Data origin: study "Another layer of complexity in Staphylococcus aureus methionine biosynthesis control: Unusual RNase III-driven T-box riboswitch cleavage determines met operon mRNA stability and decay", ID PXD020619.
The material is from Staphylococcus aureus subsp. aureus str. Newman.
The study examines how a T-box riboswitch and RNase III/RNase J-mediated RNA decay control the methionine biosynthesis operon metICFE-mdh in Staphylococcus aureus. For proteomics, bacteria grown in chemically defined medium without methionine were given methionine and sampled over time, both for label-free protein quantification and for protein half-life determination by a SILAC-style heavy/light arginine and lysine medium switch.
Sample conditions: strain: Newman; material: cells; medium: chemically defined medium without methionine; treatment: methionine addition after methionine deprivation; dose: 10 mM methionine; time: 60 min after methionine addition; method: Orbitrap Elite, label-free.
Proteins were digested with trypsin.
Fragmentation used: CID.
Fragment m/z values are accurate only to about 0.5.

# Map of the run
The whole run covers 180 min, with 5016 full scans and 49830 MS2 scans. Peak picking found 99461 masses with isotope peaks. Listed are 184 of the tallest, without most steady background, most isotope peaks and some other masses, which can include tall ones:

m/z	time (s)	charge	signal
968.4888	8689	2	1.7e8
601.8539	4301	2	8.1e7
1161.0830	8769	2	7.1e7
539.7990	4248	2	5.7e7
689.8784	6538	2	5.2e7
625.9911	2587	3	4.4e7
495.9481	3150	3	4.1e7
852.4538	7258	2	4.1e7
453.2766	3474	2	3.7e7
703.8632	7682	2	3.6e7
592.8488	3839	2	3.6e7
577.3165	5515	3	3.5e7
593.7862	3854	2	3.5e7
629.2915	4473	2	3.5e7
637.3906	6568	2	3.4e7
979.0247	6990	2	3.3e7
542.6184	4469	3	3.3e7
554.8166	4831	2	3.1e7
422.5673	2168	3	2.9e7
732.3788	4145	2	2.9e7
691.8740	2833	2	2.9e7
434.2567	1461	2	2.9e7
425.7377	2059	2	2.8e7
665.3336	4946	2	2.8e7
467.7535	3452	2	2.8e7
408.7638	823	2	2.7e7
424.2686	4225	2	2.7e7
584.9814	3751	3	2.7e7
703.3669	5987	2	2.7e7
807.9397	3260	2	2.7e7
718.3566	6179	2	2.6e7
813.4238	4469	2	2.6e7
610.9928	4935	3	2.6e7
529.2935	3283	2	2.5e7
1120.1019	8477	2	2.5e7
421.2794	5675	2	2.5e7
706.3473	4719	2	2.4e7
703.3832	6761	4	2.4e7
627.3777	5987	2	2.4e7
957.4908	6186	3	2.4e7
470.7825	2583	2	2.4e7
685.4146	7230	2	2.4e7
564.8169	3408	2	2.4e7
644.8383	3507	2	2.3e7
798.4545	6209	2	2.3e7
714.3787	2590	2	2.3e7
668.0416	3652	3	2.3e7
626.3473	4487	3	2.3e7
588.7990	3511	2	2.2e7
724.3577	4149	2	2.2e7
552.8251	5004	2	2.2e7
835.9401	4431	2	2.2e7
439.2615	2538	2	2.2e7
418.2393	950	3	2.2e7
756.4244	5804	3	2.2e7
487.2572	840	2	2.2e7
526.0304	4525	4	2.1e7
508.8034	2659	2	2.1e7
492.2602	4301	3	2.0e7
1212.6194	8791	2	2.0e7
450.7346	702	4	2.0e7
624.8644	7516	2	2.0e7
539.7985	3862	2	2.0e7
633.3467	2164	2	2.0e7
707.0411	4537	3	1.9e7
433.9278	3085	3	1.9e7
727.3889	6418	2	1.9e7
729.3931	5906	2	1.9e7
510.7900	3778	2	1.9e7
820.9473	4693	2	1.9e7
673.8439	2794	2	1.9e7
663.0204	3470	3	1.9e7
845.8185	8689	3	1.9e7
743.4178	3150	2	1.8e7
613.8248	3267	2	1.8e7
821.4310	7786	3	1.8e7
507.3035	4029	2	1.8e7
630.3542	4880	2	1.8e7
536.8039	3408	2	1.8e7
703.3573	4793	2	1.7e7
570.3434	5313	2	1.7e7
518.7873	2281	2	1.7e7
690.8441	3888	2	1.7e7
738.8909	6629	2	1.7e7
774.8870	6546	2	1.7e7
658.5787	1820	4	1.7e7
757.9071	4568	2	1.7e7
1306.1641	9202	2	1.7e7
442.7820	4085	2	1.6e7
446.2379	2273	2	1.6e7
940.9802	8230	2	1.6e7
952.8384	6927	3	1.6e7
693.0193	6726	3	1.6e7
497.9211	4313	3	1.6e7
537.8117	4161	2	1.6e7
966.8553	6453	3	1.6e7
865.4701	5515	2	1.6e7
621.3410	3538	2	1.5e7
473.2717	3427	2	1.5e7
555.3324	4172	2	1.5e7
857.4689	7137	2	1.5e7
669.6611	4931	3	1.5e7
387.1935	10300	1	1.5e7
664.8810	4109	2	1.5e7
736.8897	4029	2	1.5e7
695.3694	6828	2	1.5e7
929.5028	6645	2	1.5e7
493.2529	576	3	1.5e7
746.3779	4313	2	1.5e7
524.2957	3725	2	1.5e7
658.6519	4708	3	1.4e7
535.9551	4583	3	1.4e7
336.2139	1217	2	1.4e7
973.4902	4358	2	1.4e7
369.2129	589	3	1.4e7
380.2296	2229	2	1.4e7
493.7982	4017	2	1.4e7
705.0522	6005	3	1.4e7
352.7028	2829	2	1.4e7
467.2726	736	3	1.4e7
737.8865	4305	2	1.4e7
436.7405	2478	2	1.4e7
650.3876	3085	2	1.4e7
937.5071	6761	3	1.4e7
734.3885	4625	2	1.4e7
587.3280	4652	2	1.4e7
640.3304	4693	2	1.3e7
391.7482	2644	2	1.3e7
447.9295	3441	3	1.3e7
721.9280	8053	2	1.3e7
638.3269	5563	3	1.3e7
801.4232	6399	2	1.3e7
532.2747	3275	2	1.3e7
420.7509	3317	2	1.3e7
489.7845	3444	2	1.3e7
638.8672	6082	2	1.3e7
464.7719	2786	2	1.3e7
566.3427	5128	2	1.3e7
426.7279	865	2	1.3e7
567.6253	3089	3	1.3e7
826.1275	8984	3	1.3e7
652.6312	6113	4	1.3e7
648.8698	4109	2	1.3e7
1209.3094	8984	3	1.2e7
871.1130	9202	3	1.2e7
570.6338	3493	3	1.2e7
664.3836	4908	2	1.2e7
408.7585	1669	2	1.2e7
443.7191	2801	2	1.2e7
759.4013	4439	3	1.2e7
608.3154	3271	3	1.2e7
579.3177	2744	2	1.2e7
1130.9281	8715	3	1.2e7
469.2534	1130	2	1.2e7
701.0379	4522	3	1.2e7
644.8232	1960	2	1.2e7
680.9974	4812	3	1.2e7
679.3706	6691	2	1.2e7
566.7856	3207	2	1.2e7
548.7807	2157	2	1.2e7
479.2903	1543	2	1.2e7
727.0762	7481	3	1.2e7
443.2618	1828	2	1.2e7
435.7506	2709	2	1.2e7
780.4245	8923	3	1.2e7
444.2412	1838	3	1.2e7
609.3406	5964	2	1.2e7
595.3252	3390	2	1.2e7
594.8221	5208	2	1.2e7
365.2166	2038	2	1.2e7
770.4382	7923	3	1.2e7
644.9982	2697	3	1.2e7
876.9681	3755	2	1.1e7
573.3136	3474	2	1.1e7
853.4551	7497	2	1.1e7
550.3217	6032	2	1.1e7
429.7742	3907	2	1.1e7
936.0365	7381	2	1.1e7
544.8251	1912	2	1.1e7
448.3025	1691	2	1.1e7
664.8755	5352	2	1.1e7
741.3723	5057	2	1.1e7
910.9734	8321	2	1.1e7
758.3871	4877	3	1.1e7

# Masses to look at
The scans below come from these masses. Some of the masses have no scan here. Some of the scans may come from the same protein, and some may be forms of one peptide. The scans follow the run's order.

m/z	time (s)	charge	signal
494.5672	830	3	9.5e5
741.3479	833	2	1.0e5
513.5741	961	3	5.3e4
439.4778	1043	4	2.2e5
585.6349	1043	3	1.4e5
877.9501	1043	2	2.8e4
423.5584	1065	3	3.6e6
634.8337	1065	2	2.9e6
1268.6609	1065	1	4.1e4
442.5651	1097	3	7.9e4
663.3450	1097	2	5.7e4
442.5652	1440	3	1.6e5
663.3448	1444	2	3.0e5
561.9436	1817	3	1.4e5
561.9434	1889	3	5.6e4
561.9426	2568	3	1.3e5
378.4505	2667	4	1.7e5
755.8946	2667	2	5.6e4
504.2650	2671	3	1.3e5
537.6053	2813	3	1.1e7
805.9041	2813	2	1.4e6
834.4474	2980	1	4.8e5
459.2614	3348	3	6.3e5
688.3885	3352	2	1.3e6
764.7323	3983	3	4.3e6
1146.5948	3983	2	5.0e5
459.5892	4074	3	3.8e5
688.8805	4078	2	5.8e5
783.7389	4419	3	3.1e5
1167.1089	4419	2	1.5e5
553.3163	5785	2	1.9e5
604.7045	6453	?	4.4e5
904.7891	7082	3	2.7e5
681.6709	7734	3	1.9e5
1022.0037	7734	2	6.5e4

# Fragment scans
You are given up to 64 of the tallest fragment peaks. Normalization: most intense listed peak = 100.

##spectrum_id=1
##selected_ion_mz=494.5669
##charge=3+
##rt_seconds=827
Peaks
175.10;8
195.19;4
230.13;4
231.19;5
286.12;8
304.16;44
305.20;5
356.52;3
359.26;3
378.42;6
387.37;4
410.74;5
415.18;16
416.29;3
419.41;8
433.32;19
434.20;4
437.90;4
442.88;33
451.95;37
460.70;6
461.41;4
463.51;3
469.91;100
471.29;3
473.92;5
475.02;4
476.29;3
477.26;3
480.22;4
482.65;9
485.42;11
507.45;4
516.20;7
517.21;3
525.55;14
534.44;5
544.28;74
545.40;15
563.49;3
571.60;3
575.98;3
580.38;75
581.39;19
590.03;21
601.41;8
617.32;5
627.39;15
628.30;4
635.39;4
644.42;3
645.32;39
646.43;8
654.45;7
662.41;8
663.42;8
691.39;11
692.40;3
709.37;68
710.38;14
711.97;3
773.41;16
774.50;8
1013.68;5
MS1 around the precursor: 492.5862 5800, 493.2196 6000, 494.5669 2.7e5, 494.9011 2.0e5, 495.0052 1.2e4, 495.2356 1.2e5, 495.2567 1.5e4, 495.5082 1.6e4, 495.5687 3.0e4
Rank 1: REEETKEFEER, probability 0.99
Fragment annotation: 175.10 [y1]; 304.16 [y2]; 415.18 [b3]; 419.41 [y6++]; 433.32 [y3]; 434.20 [y3 isotope]; 442.88 [y10+++ or b7-H2O++]; 451.95 [b7++]; 469.91 [y7++]; 525.55 [b8++ or y8-H2O++]; 534.44 [y8++]; 544.28 [b4]; 545.40 [b4 isotope]; 580.38 [y4]; 581.39 [y4 isotope]; 590.03 [b9++ or y9-H2O++]; 627.39 [b5-H2O]; 645.32 [b5]; 646.43 [b5 isotope]; 663.42 [y10++]; 709.37 [y5]; 710.38 [y5 isotope]; 773.41 [b6]; 774.50 [b6 isotope]

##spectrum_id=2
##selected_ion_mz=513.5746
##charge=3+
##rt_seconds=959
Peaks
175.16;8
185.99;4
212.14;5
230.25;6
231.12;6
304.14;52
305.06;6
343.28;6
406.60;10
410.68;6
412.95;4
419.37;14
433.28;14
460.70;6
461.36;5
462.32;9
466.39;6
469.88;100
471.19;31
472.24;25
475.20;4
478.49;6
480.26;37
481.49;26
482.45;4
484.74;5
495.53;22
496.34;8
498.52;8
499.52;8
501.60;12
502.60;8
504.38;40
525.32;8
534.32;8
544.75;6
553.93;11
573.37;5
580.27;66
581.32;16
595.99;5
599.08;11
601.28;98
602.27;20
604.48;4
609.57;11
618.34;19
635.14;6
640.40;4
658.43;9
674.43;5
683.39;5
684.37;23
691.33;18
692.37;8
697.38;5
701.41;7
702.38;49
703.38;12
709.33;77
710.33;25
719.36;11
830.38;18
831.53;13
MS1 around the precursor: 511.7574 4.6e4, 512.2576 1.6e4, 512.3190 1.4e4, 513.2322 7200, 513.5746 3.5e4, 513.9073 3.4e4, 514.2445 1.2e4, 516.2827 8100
Against scan 1, the neutral mass is about 57.02 Da heavier. Shared peaks include that scan's y1, y2, y3, y4, y5, y6++, y7++ and y8++. Shifted by that mass, divided by the ion's charge: scan 1's b4 to 601.28, b5 to 702.38, b6 to 830.38, b7++ to 480.26.
Rank 1: (cam)-REEETKEFEER, probability 0.75
Fragment annotation: 175.16 [y1]; 304.14 [y2]; 343.28 [b2]; 419.37 [y6++]; 433.28 [y3]; 469.88 [y7++]; 471.19 [b7-H2O++]; 480.26 [b7++]; 525.32 [y8-H2O++]; 534.32 [y8++]; 553.93 [b8++]; 580.27 [y4]; 581.32 [y4 isotope]; 599.08 [y9++]; 601.28 [b4]; 602.27 [b4 isotope]; 618.34 [b9++]; 691.33 [y5-H2O]; 692.37 [y5-H2O isotope]; 702.38 [b5]; 703.38 [b5 isotope]; 709.33 [y5]; 710.33 [y5 isotope]; 830.38 [b6]

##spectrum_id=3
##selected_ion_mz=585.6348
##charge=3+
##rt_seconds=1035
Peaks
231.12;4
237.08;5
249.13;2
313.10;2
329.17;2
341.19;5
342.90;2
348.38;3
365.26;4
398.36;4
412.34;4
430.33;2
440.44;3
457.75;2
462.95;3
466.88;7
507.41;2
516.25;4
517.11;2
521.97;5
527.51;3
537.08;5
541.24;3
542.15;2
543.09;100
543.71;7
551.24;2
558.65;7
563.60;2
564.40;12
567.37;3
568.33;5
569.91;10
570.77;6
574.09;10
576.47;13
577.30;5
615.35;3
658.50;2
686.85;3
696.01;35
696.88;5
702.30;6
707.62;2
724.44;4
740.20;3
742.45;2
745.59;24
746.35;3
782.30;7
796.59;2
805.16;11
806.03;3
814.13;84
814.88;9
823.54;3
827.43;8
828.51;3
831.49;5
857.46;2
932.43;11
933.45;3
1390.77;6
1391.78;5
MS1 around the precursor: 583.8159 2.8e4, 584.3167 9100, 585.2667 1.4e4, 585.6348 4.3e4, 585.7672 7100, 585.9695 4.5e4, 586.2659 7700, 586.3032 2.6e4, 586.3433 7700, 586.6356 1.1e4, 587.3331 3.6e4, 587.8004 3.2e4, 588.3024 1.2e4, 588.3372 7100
Rank 1: KHVPVYVTEDM(ox)VGHK, probability 0.99
Fragment annotation: 341.19 [y3]; 365.26 [b3]; 412.34 [b7++]; 457.75 [y8-H2O++]; 462.95 [b8++]; 466.88 [y8++]; 516.25 [y9++]; 527.51 [b9++]; 543.09 [y14+++]; 686.85 [y12-H2O++]; 696.01 [y12++]; 702.30 [y6]; 724.44 [b6]; 745.59 [y13++]; 805.16 [b14++ or y14-H2O++]; 814.13 [y14++]; 823.54 [b7]; 831.49 [y7]; 932.43 [y8]; 933.45 [y8 isotope]; 1390.77 [y12]; 1391.78 [y12 isotope]

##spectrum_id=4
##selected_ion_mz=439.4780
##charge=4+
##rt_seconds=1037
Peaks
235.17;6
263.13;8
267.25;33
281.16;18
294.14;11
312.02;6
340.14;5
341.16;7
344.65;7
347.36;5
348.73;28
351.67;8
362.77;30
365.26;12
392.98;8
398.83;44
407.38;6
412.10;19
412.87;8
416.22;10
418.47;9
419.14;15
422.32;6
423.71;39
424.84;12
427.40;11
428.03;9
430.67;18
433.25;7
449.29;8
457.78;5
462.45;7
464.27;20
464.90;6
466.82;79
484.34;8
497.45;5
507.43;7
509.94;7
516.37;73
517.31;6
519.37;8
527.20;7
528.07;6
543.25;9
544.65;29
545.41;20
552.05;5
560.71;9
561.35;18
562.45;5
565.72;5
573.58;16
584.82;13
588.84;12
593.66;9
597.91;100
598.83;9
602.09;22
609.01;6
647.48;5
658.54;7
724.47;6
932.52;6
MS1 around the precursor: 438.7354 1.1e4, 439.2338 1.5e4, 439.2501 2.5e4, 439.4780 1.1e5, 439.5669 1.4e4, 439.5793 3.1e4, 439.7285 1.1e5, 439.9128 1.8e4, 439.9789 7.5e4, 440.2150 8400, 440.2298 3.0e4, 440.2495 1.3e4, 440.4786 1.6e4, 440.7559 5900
Same neutral mass as scan 3, at another charge and at about the same time. Recurring here: scan 3's b3, b6, b7++, b9++, y3, y8, y8++ and y9++.
Rank 1: KHVPVYVTEDM(ox)VGHK, probability 0.99
Fragment annotation: 281.16 [b5++]; 294.14 [y5++]; 341.16 [y3]; 362.77 [b6++]; 365.26 [b3]; 398.83 [y10+++]; 412.10 [b7++]; 416.22 [y7++]; 422.32 [y4-H2O]; 462.45 [b4]; 466.82 [y8++]; 516.37 [y9++]; 527.20 [b9++]; 543.25 [b5-H2O or y14+++]; 561.35 [b5]; 562.45 [b5 isotope]; 584.82 [b10++]; 588.84 [y10-H2O++]; 597.91 [y10++]; 647.48 [y11++]; 658.54 [b11++]; 724.47 [b6]; 932.52 [y8]

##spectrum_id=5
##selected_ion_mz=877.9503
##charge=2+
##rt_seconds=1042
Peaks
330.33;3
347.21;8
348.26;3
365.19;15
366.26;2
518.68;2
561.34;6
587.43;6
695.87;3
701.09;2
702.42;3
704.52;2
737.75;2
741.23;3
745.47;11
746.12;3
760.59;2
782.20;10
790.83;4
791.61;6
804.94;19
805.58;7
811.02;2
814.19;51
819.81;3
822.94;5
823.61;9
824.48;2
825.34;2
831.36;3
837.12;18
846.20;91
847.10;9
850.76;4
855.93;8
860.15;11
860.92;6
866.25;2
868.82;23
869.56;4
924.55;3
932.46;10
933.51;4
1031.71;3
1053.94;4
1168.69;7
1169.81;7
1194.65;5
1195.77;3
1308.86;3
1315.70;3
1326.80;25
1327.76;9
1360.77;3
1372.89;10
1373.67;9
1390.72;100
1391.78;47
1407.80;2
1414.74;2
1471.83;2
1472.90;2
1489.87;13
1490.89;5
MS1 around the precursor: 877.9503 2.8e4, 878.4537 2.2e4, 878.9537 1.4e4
The same neutral mass as scan 4, at another charge and at about the same time. Recurring here: scan 4's b3, b5 and y8.
Rank 1: KHVPVYVTEDM(ox)VGHK, probability 0.99
Fragment annotation: 347.21 [b3-H2O]; 365.19 [b3]; 366.26 [b3 isotope]; 561.34 [b5]; 587.43 [y5]; 695.87 [y12++]; 702.42 [y6]; 745.47 [y13++]; 804.94 [b14++ or y14-H2O++]; 805.58 [b7-H2O]; 814.19 [y14++]; 823.61 [b7]; 824.48 [b7 isotope]; 831.36 [y7]; 868.82 [precursor-H2O++]; 924.55 [b8]; 932.46 [y8]; 933.51 [y8 isotope]; 1168.69 [b10]; 1194.65 [y10]; 1195.77 [y10 isotope]; 1315.70 [b11]; 1390.72 [y12]; 1391.78 [y12 isotope]; 1414.74 [b12]; 1489.87 [y13]; 1490.89 [y13 isotope]

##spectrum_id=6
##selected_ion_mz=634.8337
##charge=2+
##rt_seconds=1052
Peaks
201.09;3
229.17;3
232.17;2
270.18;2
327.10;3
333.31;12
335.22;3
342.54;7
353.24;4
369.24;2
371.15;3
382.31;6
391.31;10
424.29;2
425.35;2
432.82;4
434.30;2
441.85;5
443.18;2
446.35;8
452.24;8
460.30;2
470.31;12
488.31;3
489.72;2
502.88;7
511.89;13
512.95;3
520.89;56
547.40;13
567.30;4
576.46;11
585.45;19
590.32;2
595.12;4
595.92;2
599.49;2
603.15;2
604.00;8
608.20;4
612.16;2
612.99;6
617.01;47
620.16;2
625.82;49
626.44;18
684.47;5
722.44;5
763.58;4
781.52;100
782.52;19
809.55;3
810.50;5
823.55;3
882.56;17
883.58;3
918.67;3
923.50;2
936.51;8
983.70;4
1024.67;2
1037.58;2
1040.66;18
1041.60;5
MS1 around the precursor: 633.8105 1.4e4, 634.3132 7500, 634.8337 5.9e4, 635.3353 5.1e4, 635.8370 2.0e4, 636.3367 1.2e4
Rank 1: VEGTTPHTITGR, probability 0.99
Fragment annotation: 229.17 [b2]; 232.17 [y2]; 333.31 [y3]; 369.24 [b4-H2O]; 391.31 [y7++]; 441.85 [y8++]; 446.35 [y4]; 460.30 [a5]; 470.31 [b5-H2O]; 488.31 [b5]; 511.89 [y10-H2O++]; 520.89 [y10++]; 547.40 [y5]; 567.30 [b6-H2O]; 576.46 [y11-H2O++]; 585.45 [b6 or y11++]; 625.82 [precursor-H2O++]; 684.47 [y6]; 722.44 [b7]; 763.58 [y7-H2O]; 781.52 [y7]; 782.52 [y7 isotope]; 823.55 [b8]; 882.56 [y8]; 883.58 [y8 isotope]; 936.51 [b9]; 983.70 [y9]; 1037.58 [b10]; 1040.66 [y10]; 1041.60 [y10 isotope]

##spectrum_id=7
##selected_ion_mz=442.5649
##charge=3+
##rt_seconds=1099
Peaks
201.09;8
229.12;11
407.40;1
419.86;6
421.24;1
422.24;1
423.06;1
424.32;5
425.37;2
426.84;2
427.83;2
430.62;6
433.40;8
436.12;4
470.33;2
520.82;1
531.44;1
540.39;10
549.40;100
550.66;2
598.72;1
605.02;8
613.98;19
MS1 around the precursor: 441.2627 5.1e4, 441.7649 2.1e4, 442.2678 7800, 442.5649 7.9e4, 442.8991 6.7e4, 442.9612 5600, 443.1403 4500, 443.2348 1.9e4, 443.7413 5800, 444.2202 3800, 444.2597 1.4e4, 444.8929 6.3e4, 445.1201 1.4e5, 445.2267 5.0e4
Rank 1: VEGTTPH(cam)TITGR, probability 0.35
Fragment annotation: 201.09 [a2]; 229.12 [b2]; 419.86 [y7++]; 540.39 [y10-H2O++]; 549.40 [y10++]; 605.02 [y11-H2O++]; 613.98 [y11++]

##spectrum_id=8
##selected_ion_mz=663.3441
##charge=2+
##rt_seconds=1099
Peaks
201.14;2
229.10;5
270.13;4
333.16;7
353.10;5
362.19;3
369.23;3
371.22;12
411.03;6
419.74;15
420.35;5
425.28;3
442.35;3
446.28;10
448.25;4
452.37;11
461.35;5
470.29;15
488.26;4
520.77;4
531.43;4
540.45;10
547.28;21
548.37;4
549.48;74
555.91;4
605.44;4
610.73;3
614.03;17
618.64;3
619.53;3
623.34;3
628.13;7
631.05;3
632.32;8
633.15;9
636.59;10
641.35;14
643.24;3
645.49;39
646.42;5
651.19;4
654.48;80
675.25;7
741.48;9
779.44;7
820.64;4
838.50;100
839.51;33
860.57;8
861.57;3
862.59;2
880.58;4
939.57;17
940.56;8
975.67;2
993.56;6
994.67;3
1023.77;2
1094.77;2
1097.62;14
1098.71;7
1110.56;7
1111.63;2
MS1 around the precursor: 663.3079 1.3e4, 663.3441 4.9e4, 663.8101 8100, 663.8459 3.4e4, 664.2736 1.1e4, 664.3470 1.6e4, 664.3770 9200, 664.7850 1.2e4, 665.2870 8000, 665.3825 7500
Against scan 6, this peptide measures about 57.02 Da heavier. The peaks in common include scan 6's b2, b5, y3, y4 and y5. Moved by the same mass: that scan's b7 to 779.44, b8 to 880.58, b9 to 993.56, y6 to 741.48, y7 to 838.50.
Rank 1: VEGTTPH(cam)TITGR, probability 0.90
Fragment annotation: 201.14 [a2]; 229.10 [b2]; 333.16 [y3]; 369.23 [b4-H2O]; 371.22 [y6++]; 419.74 [y7++]; 446.28 [y4]; 470.29 [b5-H2O]; 488.26 [b5]; 520.77 [y9++]; 540.45 [y10-H2O++]; 547.28 [y5]; 548.37 [y5 isotope]; 549.48 [y10++]; 614.03 [y11++]; 654.48 [precursor-H2O++]; 741.48 [y6]; 779.44 [b7]; 838.50 [y7]; 839.51 [y7 isotope]; 880.58 [b8]; 939.57 [y8]; 940.56 [y8 isotope]; 993.56 [b9]; 994.67 [b9 isotope]; 1097.62 [y10]; 1098.71 [y10 isotope]

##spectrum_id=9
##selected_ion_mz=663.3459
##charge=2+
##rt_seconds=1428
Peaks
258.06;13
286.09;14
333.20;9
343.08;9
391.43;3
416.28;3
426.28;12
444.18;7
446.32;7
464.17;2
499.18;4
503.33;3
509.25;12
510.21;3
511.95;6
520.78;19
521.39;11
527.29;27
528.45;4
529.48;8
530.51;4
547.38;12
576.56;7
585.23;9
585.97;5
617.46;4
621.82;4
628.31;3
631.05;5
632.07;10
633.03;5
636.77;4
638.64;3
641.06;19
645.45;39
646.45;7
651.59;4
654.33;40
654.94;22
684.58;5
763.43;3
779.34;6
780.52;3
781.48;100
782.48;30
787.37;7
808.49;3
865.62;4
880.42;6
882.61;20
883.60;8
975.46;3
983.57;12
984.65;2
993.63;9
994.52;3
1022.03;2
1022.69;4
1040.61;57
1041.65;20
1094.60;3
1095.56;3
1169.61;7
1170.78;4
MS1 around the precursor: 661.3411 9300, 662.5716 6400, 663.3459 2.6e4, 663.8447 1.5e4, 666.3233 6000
Same precursor as scan 8, but 5 min later. A modification may sit on another residue here, which would move the fragments between the two sites. The peaks in common include that scan's b7, b8, b9, y3, y4 and y5.
Rank 1: (cam)-VEGTTPHTITGR, probability 0.85
Fragment annotation: 258.06 [a2]; 286.09 [b2]; 333.20 [y3]; 343.08 [b3 or y6++]; 391.43 [y7++]; 416.28 [a4]; 426.28 [b4-H2O]; 444.18 [b4]; 446.32 [y4]; 520.78 [y10++]; 527.29 [b5-H2O]; 528.45 [b5-H2O isotope]; 547.38 [y5]; 585.23 [y11++]; 654.33 [precursor-H2O++]; 763.43 [y7-H2O]; 779.34 [b7]; 780.52 [b7 isotope]; 781.48 [y7]; 782.48 [y7 isotope]; 880.42 [b8]; 882.61 [y8]; 883.60 [y8 isotope]; 975.46 [b9-H2O]; 983.57 [y9]; 984.65 [y9 isotope]; 993.63 [b9]; 994.52 [b9 isotope]; 1040.61 [y10]; 1041.65 [y10 isotope]; 1094.60 [b10]; 1095.56 [b10 isotope]; 1169.61 [y11]; 1170.78 [y11 isotope]

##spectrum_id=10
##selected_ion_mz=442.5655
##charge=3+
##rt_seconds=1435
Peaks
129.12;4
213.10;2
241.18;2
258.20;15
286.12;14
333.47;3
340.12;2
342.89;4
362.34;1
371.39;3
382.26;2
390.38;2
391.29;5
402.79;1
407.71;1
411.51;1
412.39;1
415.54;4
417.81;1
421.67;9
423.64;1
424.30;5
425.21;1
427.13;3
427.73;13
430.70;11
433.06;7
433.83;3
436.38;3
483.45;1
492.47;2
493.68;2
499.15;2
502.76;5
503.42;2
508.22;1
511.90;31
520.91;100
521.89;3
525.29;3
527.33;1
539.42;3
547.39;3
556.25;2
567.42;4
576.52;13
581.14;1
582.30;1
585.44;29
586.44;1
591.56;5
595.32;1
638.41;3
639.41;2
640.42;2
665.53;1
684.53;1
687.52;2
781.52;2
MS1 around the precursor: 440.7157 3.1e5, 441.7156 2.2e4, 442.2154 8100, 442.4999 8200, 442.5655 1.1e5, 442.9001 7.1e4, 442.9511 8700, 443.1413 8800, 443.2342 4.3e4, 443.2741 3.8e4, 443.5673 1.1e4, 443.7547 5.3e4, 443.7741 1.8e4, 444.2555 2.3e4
Same neutral mass as scan 9, in a different charge state and at about the same time. The peaks in common include scan 9's b2, y5, y7++, y10++ and y11++.
Rank 1: (cam)-VEGTTPHTITGR, probability 0.75
Fragment annotation: 129.12 [a1]; 258.20 [a2]; 286.12 [b2]; 342.89 [y6++]; 390.38 [b7++]; 391.29 [y7++]; 492.47 [y9++]; 511.90 [y10-H2O++]; 520.91 [y10++]; 547.39 [y5]; 576.52 [b11++ or y11-H2O++]; 585.44 [y11++]

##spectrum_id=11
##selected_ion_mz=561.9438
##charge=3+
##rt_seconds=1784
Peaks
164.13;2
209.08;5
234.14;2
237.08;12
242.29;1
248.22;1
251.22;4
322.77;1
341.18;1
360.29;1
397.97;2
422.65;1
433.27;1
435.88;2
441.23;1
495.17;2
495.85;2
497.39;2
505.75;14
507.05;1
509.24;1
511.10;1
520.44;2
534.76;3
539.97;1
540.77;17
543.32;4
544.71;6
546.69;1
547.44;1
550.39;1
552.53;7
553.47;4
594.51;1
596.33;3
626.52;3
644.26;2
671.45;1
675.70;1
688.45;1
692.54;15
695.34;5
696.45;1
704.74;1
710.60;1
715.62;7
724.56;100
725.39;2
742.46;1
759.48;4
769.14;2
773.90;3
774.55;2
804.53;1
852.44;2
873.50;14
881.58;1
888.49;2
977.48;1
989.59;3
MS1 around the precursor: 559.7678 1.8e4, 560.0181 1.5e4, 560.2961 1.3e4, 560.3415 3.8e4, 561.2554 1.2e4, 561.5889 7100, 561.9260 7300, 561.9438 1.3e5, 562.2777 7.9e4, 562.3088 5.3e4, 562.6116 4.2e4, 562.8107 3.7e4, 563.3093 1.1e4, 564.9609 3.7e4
Rank 1: HVPVYVTEDM(ox)VGH(cam)K, probability 0.85
Fragment annotation: 209.08 [a2]; 237.08 [b2]; 495.17 [y8++]; 497.39 [y4]; 544.71 [y9++]; 596.33 [b5]; 695.34 [b6]; 696.45 [b6 isotope]; 715.62 [y12-H2O++]; 724.56 [y12++]; 759.48 [y6]; 773.90 [y13++]; 989.59 [y8]

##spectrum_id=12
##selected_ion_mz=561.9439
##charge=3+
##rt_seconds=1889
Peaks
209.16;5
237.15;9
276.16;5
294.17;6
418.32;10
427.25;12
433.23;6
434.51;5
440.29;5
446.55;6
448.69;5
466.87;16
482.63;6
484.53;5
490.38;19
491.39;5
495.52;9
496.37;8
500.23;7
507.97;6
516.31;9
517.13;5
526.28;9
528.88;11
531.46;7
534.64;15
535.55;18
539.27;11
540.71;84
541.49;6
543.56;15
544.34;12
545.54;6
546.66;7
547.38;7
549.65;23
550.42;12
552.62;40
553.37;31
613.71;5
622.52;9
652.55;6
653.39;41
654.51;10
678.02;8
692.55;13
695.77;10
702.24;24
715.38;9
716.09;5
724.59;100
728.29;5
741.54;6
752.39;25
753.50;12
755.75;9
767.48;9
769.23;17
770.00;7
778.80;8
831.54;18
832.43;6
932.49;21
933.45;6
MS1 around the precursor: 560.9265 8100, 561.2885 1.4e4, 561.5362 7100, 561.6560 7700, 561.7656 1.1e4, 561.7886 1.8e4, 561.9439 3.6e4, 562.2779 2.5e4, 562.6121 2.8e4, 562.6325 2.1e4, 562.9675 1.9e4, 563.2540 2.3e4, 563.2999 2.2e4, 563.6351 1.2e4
Rank 1: (cam)-HVPVYVTEDM(ox)VGHK, probability 0.25; H(cam)VPVYVTEDM(ox)VGHK, probability 0.15
Fragment annotation (best match): 276.16 [b2-H2O]; 294.17 [b2]; 418.32 [b7-H2O++]; 427.25 [b7++]; 440.29 [y4]; 466.87 [y8++]; 490.38 [b4]; 491.39 [b4 isotope]; 516.31 [y9++]; 549.65 [b9++]; 653.39 [b5]; 654.51 [b5 isotope]; 695.77 [y12++]; 702.24 [y6]; 752.39 [b6]; 753.50 [b6 isotope]; 831.54 [y7]; 832.43 [y7 isotope]; 932.49 [y8]; 933.45 [y8 isotope]

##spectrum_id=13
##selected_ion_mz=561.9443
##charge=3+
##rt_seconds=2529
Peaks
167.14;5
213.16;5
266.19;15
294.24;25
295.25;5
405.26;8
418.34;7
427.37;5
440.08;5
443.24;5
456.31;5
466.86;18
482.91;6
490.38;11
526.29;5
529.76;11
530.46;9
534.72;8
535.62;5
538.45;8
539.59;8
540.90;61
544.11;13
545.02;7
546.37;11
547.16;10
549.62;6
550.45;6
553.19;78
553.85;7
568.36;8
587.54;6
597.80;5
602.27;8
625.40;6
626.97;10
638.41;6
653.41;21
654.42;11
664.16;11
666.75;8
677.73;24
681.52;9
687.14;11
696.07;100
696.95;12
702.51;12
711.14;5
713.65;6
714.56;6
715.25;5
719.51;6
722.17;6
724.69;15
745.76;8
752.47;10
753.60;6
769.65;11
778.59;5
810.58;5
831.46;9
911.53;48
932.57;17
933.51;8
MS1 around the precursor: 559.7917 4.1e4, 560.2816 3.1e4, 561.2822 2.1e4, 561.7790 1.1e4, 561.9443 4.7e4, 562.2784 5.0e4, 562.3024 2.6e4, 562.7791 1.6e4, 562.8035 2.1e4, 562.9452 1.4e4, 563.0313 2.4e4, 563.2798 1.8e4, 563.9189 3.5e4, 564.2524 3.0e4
Rank 1: H(cam)VPVYVTEDM(ox)VGHK, probability 0.40; (cam)-HVPVYVTEDM(ox)VGHK, probability 0.40
Fragment annotation (best match): 167.14 [a1]; 266.19 [a2 or y2-H2O]; 294.24 [b2]; 418.34 [b7-H2O++]; 427.37 [b7++]; 466.86 [y8++]; 490.38 [b4]; 597.80 [y10++]; 625.40 [a5]; 653.41 [b5]; 654.42 [b5 isotope]; 687.14 [y12-H2O++]; 696.07 [y12++]; 702.51 [y6]; 745.76 [y13++]; 752.47 [b6]; 753.60 [b6 isotope]; 769.65 [b13++]; 831.46 [y7]; 932.57 [y8]; 933.51 [y8 isotope]

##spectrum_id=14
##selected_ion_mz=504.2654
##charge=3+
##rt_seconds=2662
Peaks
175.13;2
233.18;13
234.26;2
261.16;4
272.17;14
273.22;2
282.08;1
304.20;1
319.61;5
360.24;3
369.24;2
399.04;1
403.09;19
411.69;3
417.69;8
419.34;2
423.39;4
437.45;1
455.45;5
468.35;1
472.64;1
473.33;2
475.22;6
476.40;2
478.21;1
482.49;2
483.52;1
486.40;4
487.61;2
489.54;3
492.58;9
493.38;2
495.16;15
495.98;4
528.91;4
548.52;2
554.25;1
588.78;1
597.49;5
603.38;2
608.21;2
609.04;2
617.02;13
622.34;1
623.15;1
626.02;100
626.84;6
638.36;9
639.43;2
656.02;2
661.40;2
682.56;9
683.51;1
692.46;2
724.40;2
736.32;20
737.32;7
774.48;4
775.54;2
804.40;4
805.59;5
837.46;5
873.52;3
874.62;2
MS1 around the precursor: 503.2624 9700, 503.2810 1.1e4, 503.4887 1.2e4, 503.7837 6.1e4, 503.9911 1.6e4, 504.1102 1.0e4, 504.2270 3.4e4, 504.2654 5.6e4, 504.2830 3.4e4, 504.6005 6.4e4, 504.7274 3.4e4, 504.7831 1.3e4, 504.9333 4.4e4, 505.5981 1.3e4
Rank 1: FIGHTFAVYDGRK, probability 0.99
Fragment annotation: 233.18 [a2]; 261.16 [b2]; 360.24 [y3]; 369.24 [y6++]; 475.22 [y4]; 476.40 [y4 isotope]; 528.91 [y9++]; 597.49 [y10++]; 617.02 [y11-H2O++]; 626.02 [y11++]; 638.36 [y5]; 639.43 [y5 isotope]; 682.56 [y12++]; 774.48 [b7]; 775.54 [b7 isotope]; 873.52 [b8]; 874.62 [b8 isotope]

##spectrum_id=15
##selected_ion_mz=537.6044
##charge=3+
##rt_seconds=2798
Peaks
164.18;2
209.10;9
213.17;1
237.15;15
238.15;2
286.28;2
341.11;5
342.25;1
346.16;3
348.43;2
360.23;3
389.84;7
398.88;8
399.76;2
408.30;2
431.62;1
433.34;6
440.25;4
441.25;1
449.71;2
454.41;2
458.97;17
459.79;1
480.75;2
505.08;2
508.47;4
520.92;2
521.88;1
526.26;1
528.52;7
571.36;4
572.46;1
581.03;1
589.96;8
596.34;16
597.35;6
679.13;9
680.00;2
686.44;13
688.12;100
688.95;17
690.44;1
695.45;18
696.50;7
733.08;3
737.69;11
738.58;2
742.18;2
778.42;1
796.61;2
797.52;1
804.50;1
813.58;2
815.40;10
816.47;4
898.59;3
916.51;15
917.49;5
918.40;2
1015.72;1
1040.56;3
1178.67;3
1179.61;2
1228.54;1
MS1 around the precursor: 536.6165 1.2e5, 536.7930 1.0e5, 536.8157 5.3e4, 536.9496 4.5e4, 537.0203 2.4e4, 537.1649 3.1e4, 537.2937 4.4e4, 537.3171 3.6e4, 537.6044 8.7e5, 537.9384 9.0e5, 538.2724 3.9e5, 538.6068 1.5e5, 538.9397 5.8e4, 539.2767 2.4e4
Relative to scan 11, the neutral mass is about 73.02 Da lighter. Shared peaks include that scan's b2, b5 and b6. Moved by the same mass, divided by the ion's charge: that scan's y6 to 686.44, y8 to 916.51, y9++ to 508.47, y12++ to 688.12, y13++ to 737.69.
Rank 1: HVPVYVTEDMVGHK, probability 0.99
Fragment annotation: 209.10 [a2]; 237.15 [b2]; 286.28 [y5++]; 341.11 [y3]; 389.84 [b7-H2O++]; 398.88 [b7++]; 408.30 [y7++]; 433.34 [b4]; 440.25 [y4]; 441.25 [y4 isotope]; 449.71 [y8-H2O++]; 454.41 [b8-H2O++]; 458.97 [y8++ or y12+++]; 508.47 [y9++]; 520.92 [b9++]; 571.36 [y5]; 572.46 [y5 isotope]; 589.96 [y10++]; 596.34 [b5]; 597.35 [b5 isotope]; 679.13 [y12-H2O++]; 686.44 [y6]; 688.12 [y12++]; 695.45 [b6]; 696.50 [b6 isotope]; 733.08 [b13++]; 737.69 [y13++]; 796.61 [b7]; 797.52 [b7 isotope]; 815.40 [y7]; 816.47 [y7 isotope]; 916.51 [y8]; 917.49 [y8 isotope]; 1040.56 [b9]; 1178.67 [y10]; 1179.61 [y10 isotope]

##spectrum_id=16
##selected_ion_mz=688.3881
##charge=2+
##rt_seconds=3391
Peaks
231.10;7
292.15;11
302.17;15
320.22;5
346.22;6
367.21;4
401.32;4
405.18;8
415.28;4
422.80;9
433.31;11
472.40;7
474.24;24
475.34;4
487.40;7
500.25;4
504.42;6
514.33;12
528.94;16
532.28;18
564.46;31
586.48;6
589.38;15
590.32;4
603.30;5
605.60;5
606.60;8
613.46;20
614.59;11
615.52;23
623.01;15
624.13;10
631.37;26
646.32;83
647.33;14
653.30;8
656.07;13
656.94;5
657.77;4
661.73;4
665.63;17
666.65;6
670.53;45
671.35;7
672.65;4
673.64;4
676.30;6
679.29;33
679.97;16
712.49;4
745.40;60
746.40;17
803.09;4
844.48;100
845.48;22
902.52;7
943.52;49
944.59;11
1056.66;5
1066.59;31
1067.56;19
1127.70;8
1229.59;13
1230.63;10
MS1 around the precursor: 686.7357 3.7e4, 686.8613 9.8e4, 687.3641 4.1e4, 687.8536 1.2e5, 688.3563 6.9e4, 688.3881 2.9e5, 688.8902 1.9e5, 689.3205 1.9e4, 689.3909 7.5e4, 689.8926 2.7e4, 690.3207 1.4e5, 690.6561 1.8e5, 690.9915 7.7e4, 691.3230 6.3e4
Rank 1: FTALVVVGDKNGR, probability 0.99
Fragment annotation: 231.10 [b2-H2O]; 292.15 [a3]; 302.17 [b3-H2O]; 320.22 [b3]; 346.22 [y3]; 405.18 [a4]; 415.28 [b4-H2O]; 422.80 [y8++]; 433.31 [b4]; 472.40 [y9++]; 474.24 [y4]; 475.34 [y4 isotope]; 504.42 [a5]; 514.33 [b5-H2O]; 528.94 [y10++]; 532.28 [b5]; 564.46 [y11++]; 589.38 [y5]; 590.32 [y5 isotope]; 603.30 [a6]; 613.46 [b6-H2O]; 631.37 [b6]; 646.32 [y6]; 647.33 [y6 isotope]; 679.29 [precursor-H2O++]; 712.49 [b7-H2O]; 745.40 [y7]; 746.40 [y7 isotope]; 844.48 [y8]; 845.48 [y8 isotope]; 902.52 [b9]; 943.52 [y9]; 944.59 [y9 isotope]; 1056.66 [y10]; 1127.70 [y11]

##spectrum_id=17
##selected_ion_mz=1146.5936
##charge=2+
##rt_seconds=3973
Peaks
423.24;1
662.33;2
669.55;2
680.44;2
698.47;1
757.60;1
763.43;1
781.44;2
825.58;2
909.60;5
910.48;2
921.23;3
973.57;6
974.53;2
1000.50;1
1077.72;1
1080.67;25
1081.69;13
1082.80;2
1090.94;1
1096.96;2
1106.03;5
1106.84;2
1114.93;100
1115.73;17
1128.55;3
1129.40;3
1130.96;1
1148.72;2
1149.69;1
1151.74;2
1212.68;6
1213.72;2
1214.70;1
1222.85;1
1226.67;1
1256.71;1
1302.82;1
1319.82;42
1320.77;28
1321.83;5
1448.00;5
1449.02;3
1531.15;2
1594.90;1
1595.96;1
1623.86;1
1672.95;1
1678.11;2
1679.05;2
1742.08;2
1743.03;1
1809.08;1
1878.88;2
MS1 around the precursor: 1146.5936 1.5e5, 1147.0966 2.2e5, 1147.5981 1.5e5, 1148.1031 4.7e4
Rank 1: YGSGSVFM(ox)KPAAPGTGVIAGGPVR, probability 0.90
Fragment annotation: 669.55 [y7]; 825.58 [y9]; 909.60 [y10-NH3]; 910.48 [y10-NH3 isotope]; 921.23 [y19++]; 973.57 [b9]; 974.53 [b9 isotope]; 1080.67 [y12]; 1081.69 [y12 isotope]; 1212.68 [b12]; 1213.72 [b12 isotope]; 1319.82 [y15]; 1320.77 [y15 isotope]; 1448.00 [y16]; 1449.02 [y16 isotope]; 1623.86 [b17]

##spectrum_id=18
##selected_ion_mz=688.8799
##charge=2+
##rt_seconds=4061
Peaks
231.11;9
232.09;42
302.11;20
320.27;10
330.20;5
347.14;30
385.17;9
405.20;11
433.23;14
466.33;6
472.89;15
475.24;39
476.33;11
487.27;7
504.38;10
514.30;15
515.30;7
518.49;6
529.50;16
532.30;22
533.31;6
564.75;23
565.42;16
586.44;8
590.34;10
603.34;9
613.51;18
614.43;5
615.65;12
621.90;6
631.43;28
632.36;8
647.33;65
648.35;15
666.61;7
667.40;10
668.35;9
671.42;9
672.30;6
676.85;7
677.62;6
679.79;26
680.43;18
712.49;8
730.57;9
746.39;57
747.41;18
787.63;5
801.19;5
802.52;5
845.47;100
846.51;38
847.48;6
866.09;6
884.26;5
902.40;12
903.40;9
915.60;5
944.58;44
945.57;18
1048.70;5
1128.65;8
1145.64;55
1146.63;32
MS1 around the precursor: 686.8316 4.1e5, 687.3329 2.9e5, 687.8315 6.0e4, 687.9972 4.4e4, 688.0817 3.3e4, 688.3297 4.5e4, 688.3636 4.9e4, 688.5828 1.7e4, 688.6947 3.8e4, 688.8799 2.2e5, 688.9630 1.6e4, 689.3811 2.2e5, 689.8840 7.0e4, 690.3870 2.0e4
Relative to scan 16, the neutral mass is about 0.98 Da heavier. Recurring here: that scan's b3, b4, b5, b6, b9 and y9++.
Rank 1: FTALVVVGDKN(deam)GR, probability 0.99
Fragment annotation: 231.11 [b2-H2O]; 232.09 [y2]; 302.11 [b3-H2O]; 320.27 [b3]; 330.20 [y3-NH3]; 347.14 [y3]; 405.20 [a4]; 433.23 [b4]; 472.89 [y9++]; 475.24 [y4]; 476.33 [y4 isotope]; 504.38 [a5]; 514.30 [b5-H2O]; 529.50 [y10++]; 532.30 [b5]; 533.31 [b5 isotope]; 590.34 [y5]; 615.65 [y12++]; 631.43 [b6]; 632.36 [b6 isotope]; 647.33 [y6]; 648.35 [y6 isotope]; 679.79 [precursor-H2O++]; 712.49 [b7-H2O]; 730.57 [b7]; 746.39 [y7]; 747.41 [y7 isotope]; 787.63 [b8]; 845.47 [y8]; 846.51 [y8 isotope]; 902.40 [b9]; 903.40 [b9 isotope]; 944.58 [y9]; 945.57 [y9 isotope]; 1145.64 [b11]; 1146.63 [b11 isotope]

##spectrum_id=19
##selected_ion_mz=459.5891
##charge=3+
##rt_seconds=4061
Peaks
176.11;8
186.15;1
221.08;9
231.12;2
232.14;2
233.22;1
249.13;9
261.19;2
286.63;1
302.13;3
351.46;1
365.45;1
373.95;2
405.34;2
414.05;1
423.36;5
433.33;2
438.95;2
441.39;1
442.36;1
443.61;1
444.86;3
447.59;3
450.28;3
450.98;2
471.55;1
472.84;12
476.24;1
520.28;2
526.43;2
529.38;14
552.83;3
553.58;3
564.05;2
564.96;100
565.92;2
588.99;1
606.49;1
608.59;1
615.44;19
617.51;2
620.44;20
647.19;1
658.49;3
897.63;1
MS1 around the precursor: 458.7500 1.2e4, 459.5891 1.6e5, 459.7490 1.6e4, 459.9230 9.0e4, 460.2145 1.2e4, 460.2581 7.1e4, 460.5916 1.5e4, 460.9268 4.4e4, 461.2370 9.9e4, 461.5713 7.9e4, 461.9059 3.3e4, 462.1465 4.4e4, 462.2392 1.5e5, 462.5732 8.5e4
The same neutral mass as scan 18, in a different charge state and at about the same time. Recurring here: scan 18's b4, y2, y9++, y10++ and y12++.
Rank 1: FTALVVVGDKN(deam)GR, probability 0.90
Fragment annotation: 221.08 [a2]; 232.14 [y2]; 249.13 [b2]; 302.13 [b3-H2O]; 423.36 [y8++]; 433.33 [b4]; 472.84 [y9++]; 520.28 [y10-H2O++]; 529.38 [y10++]; 564.96 [y11++]; 615.44 [y12++]

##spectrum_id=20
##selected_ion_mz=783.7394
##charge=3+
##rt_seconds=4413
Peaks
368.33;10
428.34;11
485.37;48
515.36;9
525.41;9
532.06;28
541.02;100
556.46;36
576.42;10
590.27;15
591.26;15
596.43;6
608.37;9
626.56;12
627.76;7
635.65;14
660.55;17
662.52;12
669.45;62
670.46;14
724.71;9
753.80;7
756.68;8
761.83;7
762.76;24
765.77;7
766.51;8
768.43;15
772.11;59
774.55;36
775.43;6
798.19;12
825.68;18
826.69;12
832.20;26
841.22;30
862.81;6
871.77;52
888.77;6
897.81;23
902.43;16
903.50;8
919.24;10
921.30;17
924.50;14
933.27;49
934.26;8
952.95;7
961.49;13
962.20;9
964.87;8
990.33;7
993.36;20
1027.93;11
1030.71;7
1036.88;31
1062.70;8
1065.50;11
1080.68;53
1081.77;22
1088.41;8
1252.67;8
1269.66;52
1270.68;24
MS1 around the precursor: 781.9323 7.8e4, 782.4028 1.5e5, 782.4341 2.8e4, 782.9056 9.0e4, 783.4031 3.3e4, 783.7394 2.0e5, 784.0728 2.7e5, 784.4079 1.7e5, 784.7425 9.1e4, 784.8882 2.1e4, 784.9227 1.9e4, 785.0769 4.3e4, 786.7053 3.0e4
Compared with scan 17, this peptide measures about 57.02 Da heavier. The peaks in common include that scan's y7, y9, y12 and y19++. Moved by the same mass: scan 17's b12 to 1269.66.
Rank 1: (cam)-YGSGSVFM(ox)KPAAPGTGVIAGGPVR, probability 0.55
Fragment annotation: 428.34 [y4]; 485.37 [y5]; 541.02 [y12++]; 556.46 [y6]; 576.42 [y13++]; 590.27 [b6-H2O]; 608.37 [b6]; 626.56 [b12-H2O++]; 635.65 [b12++]; 660.55 [y15++]; 662.52 [y21+++]; 669.45 [y7]; 670.46 [y7 isotope]; 724.71 [y16++]; 768.43 [y8]; 798.19 [y17++]; 825.68 [y9]; 826.69 [y9 isotope]; 832.20 [b17-H2O++]; 841.22 [b17++]; 871.77 [y18++]; 897.81 [b18++]; 902.43 [b8]; 903.50 [b8 isotope]; 921.30 [y19++]; 933.27 [b19++]; 961.49 [b20++]; 964.87 [y20++]; 990.33 [b21++]; 993.36 [y21++]; 1036.88 [y22++]; 1062.70 [y12-H2O]; 1065.50 [y23++]; 1080.68 [y12]; 1081.77 [y12 isotope]; 1088.41 [b23++]; 1252.67 [b12-NH3]; 1269.66 [b12]; 1270.68 [b12 isotope]

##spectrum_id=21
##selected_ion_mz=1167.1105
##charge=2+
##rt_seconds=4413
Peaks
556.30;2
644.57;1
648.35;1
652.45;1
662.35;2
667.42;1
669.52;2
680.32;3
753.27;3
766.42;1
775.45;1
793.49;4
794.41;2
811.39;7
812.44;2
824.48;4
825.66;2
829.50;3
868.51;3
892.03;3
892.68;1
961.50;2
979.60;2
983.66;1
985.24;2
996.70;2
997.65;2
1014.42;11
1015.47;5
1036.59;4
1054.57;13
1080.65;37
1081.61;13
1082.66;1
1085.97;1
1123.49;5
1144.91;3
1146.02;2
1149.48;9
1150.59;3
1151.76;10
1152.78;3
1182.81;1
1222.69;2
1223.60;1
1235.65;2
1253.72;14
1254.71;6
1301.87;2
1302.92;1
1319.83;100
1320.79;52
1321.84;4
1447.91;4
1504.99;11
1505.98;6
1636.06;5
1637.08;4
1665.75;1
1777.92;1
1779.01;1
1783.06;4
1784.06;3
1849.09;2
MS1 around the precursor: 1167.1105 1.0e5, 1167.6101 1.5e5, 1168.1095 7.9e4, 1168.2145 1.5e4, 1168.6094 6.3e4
Rank 1: not identified

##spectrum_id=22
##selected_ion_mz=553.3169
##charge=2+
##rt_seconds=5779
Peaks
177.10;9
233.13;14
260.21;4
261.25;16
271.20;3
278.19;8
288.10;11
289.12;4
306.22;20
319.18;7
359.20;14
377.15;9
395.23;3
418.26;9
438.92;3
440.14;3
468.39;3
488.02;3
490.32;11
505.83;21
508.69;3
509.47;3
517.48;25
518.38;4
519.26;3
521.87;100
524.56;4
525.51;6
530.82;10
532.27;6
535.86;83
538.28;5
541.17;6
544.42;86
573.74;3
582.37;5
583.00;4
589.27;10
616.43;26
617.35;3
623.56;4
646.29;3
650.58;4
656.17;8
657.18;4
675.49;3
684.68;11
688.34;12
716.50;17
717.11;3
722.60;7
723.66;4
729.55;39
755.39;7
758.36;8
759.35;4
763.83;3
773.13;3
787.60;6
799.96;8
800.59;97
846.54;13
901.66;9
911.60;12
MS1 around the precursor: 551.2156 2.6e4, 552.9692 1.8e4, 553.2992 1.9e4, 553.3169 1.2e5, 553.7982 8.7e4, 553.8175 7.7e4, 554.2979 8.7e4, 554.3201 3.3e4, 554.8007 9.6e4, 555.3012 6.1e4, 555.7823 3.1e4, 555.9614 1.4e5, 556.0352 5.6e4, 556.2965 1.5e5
Rank 1: (cam)-FTALVVVGDK, probability 0.75
Fragment annotation: 177.10 [a1]; 278.19 [a2]; 288.10 [b2-H2O]; 306.22 [b2]; 319.18 [y3]; 359.20 [b3-H2O]; 377.15 [b3]; 418.26 [y4]; 490.32 [b4]; 517.48 [y5]; 518.38 [y5 isotope]; 544.42 [precursor-H2O++]; 589.27 [b5]; 616.43 [y6]; 617.35 [y6 isotope]; 688.34 [b6]; 729.55 [y7]; 787.60 [b7]; 800.59 [y8]; 901.66 [y9]

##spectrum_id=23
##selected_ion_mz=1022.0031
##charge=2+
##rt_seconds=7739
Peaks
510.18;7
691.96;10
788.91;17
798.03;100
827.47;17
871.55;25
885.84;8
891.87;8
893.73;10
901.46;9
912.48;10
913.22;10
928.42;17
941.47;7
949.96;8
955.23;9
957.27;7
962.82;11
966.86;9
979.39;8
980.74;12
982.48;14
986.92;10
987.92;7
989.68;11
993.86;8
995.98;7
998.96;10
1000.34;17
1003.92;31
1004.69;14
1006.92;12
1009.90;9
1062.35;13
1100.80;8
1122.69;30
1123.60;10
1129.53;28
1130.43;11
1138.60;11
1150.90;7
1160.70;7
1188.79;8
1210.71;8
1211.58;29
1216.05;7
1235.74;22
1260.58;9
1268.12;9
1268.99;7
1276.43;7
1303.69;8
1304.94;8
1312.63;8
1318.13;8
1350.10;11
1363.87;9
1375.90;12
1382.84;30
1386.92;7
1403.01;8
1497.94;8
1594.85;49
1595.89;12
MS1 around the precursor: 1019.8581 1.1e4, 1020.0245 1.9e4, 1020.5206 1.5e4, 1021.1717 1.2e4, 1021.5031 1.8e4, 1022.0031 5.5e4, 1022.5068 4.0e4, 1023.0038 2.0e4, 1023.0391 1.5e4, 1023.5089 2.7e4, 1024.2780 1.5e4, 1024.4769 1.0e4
Rank 1: STIFPN(deam)FIGHTFAVYDGR, probability 0.98
Fragment annotation: 510.18 [y4]; 691.96 [y12++]; 798.03 [y14++]; 827.47 [y7]; 871.55 [y15++]; 928.42 [y8 or y16++]; 1122.69 [y10]; 1123.60 [y10 isotope]; 1235.74 [y11]; 1363.87 [b12]; 1382.84 [y12]; 1497.94 [y13]; 1594.85 [y14]; 1595.89 [y14 isotope]

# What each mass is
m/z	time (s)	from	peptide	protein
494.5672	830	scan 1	REEETKEFEER	rpsE
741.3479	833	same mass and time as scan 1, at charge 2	REEETKEFEER	rpsE
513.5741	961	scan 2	(cam)-REEETKEFEER (uncertain)	rpsE, if the peptide is right
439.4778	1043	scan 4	KHVPVYVTEDM(ox)VGHK	rpsS
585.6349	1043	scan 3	KHVPVYVTEDM(ox)VGHK	rpsS
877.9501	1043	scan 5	KHVPVYVTEDM(ox)VGHK	rpsS
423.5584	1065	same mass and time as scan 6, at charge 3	VEGTTPHTITGR	rpsE
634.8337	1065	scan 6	VEGTTPHTITGR	rpsE
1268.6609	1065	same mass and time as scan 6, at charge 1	VEGTTPHTITGR	rpsE
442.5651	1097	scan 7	VEGTTPH(cam)TITGR (only a guess)	rpsE, if the peptide is right
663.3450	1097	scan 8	VEGTTPH(cam)TITGR	rpsE
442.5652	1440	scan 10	(cam)-VEGTTPHTITGR (uncertain)	rpsE, if the peptide is right
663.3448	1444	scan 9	(cam)-VEGTTPHTITGR	rpsE
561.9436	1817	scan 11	HVPVYVTEDM(ox)VGH(cam)K	rpsS
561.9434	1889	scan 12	(cam)-HVPVYVTEDM(ox)VGHK (only a guess)	rpsS, if the peptide is right
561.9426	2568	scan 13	H(cam)VPVYVTEDM(ox)VGHK (site uncertain)	rpsS
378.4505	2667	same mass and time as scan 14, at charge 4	FIGHTFAVYDGRK	rpsS
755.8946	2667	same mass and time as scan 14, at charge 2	FIGHTFAVYDGRK	rpsS
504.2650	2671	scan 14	FIGHTFAVYDGRK	rpsS
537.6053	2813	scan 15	HVPVYVTEDMVGHK	rpsS
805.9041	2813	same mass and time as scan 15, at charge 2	HVPVYVTEDMVGHK	rpsS
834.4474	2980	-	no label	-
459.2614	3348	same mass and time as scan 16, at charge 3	FTALVVVGDKNGR	rpsE
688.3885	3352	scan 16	FTALVVVGDKNGR	rpsE
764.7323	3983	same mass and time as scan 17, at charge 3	YGSGSVFM(ox)KPAAPGTGVIAGGPVR	rpsE
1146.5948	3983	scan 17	YGSGSVFM(ox)KPAAPGTGVIAGGPVR	rpsE
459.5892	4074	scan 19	FTALVVVGDKN(deam)GR	rpsE
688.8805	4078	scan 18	FTALVVVGDKN(deam)GR	rpsE
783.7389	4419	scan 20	(cam)-YGSGSVFM(ox)KPAAPGTGVIAGGPVR (uncertain)	rpsE, if the peptide is right
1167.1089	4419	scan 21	no label	-
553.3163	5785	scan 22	(cam)-FTALVVVGDK (uncertain)	rpsE, if the peptide is right
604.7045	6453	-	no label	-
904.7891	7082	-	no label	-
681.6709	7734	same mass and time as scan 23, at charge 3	STIFPN(deam)FIGHTFAVYDGR	rpsS
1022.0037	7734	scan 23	STIFPN(deam)FIGHTFAVYDGR	rpsS

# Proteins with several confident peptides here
- Scans 1, 6, 8, 9, 16, 17, 18 and 19: 4 peptides of Small ribosomal subunit protein uS5 (rpsE, P66578). These scans cover residues 4-14, 33-45 and 77-112 of its 166 residues. Scans 2, 7, 10, 20 and 22 may belong here too.
- Scans 3, 4, 5, 11, 13, 14, 15 and 23: 4 peptides of Small ribosomal subunit protein uS19 (rpsS, A6QJ88). These scans cover residues 38-70 of its 92 residues. Scan 12 may belong here too.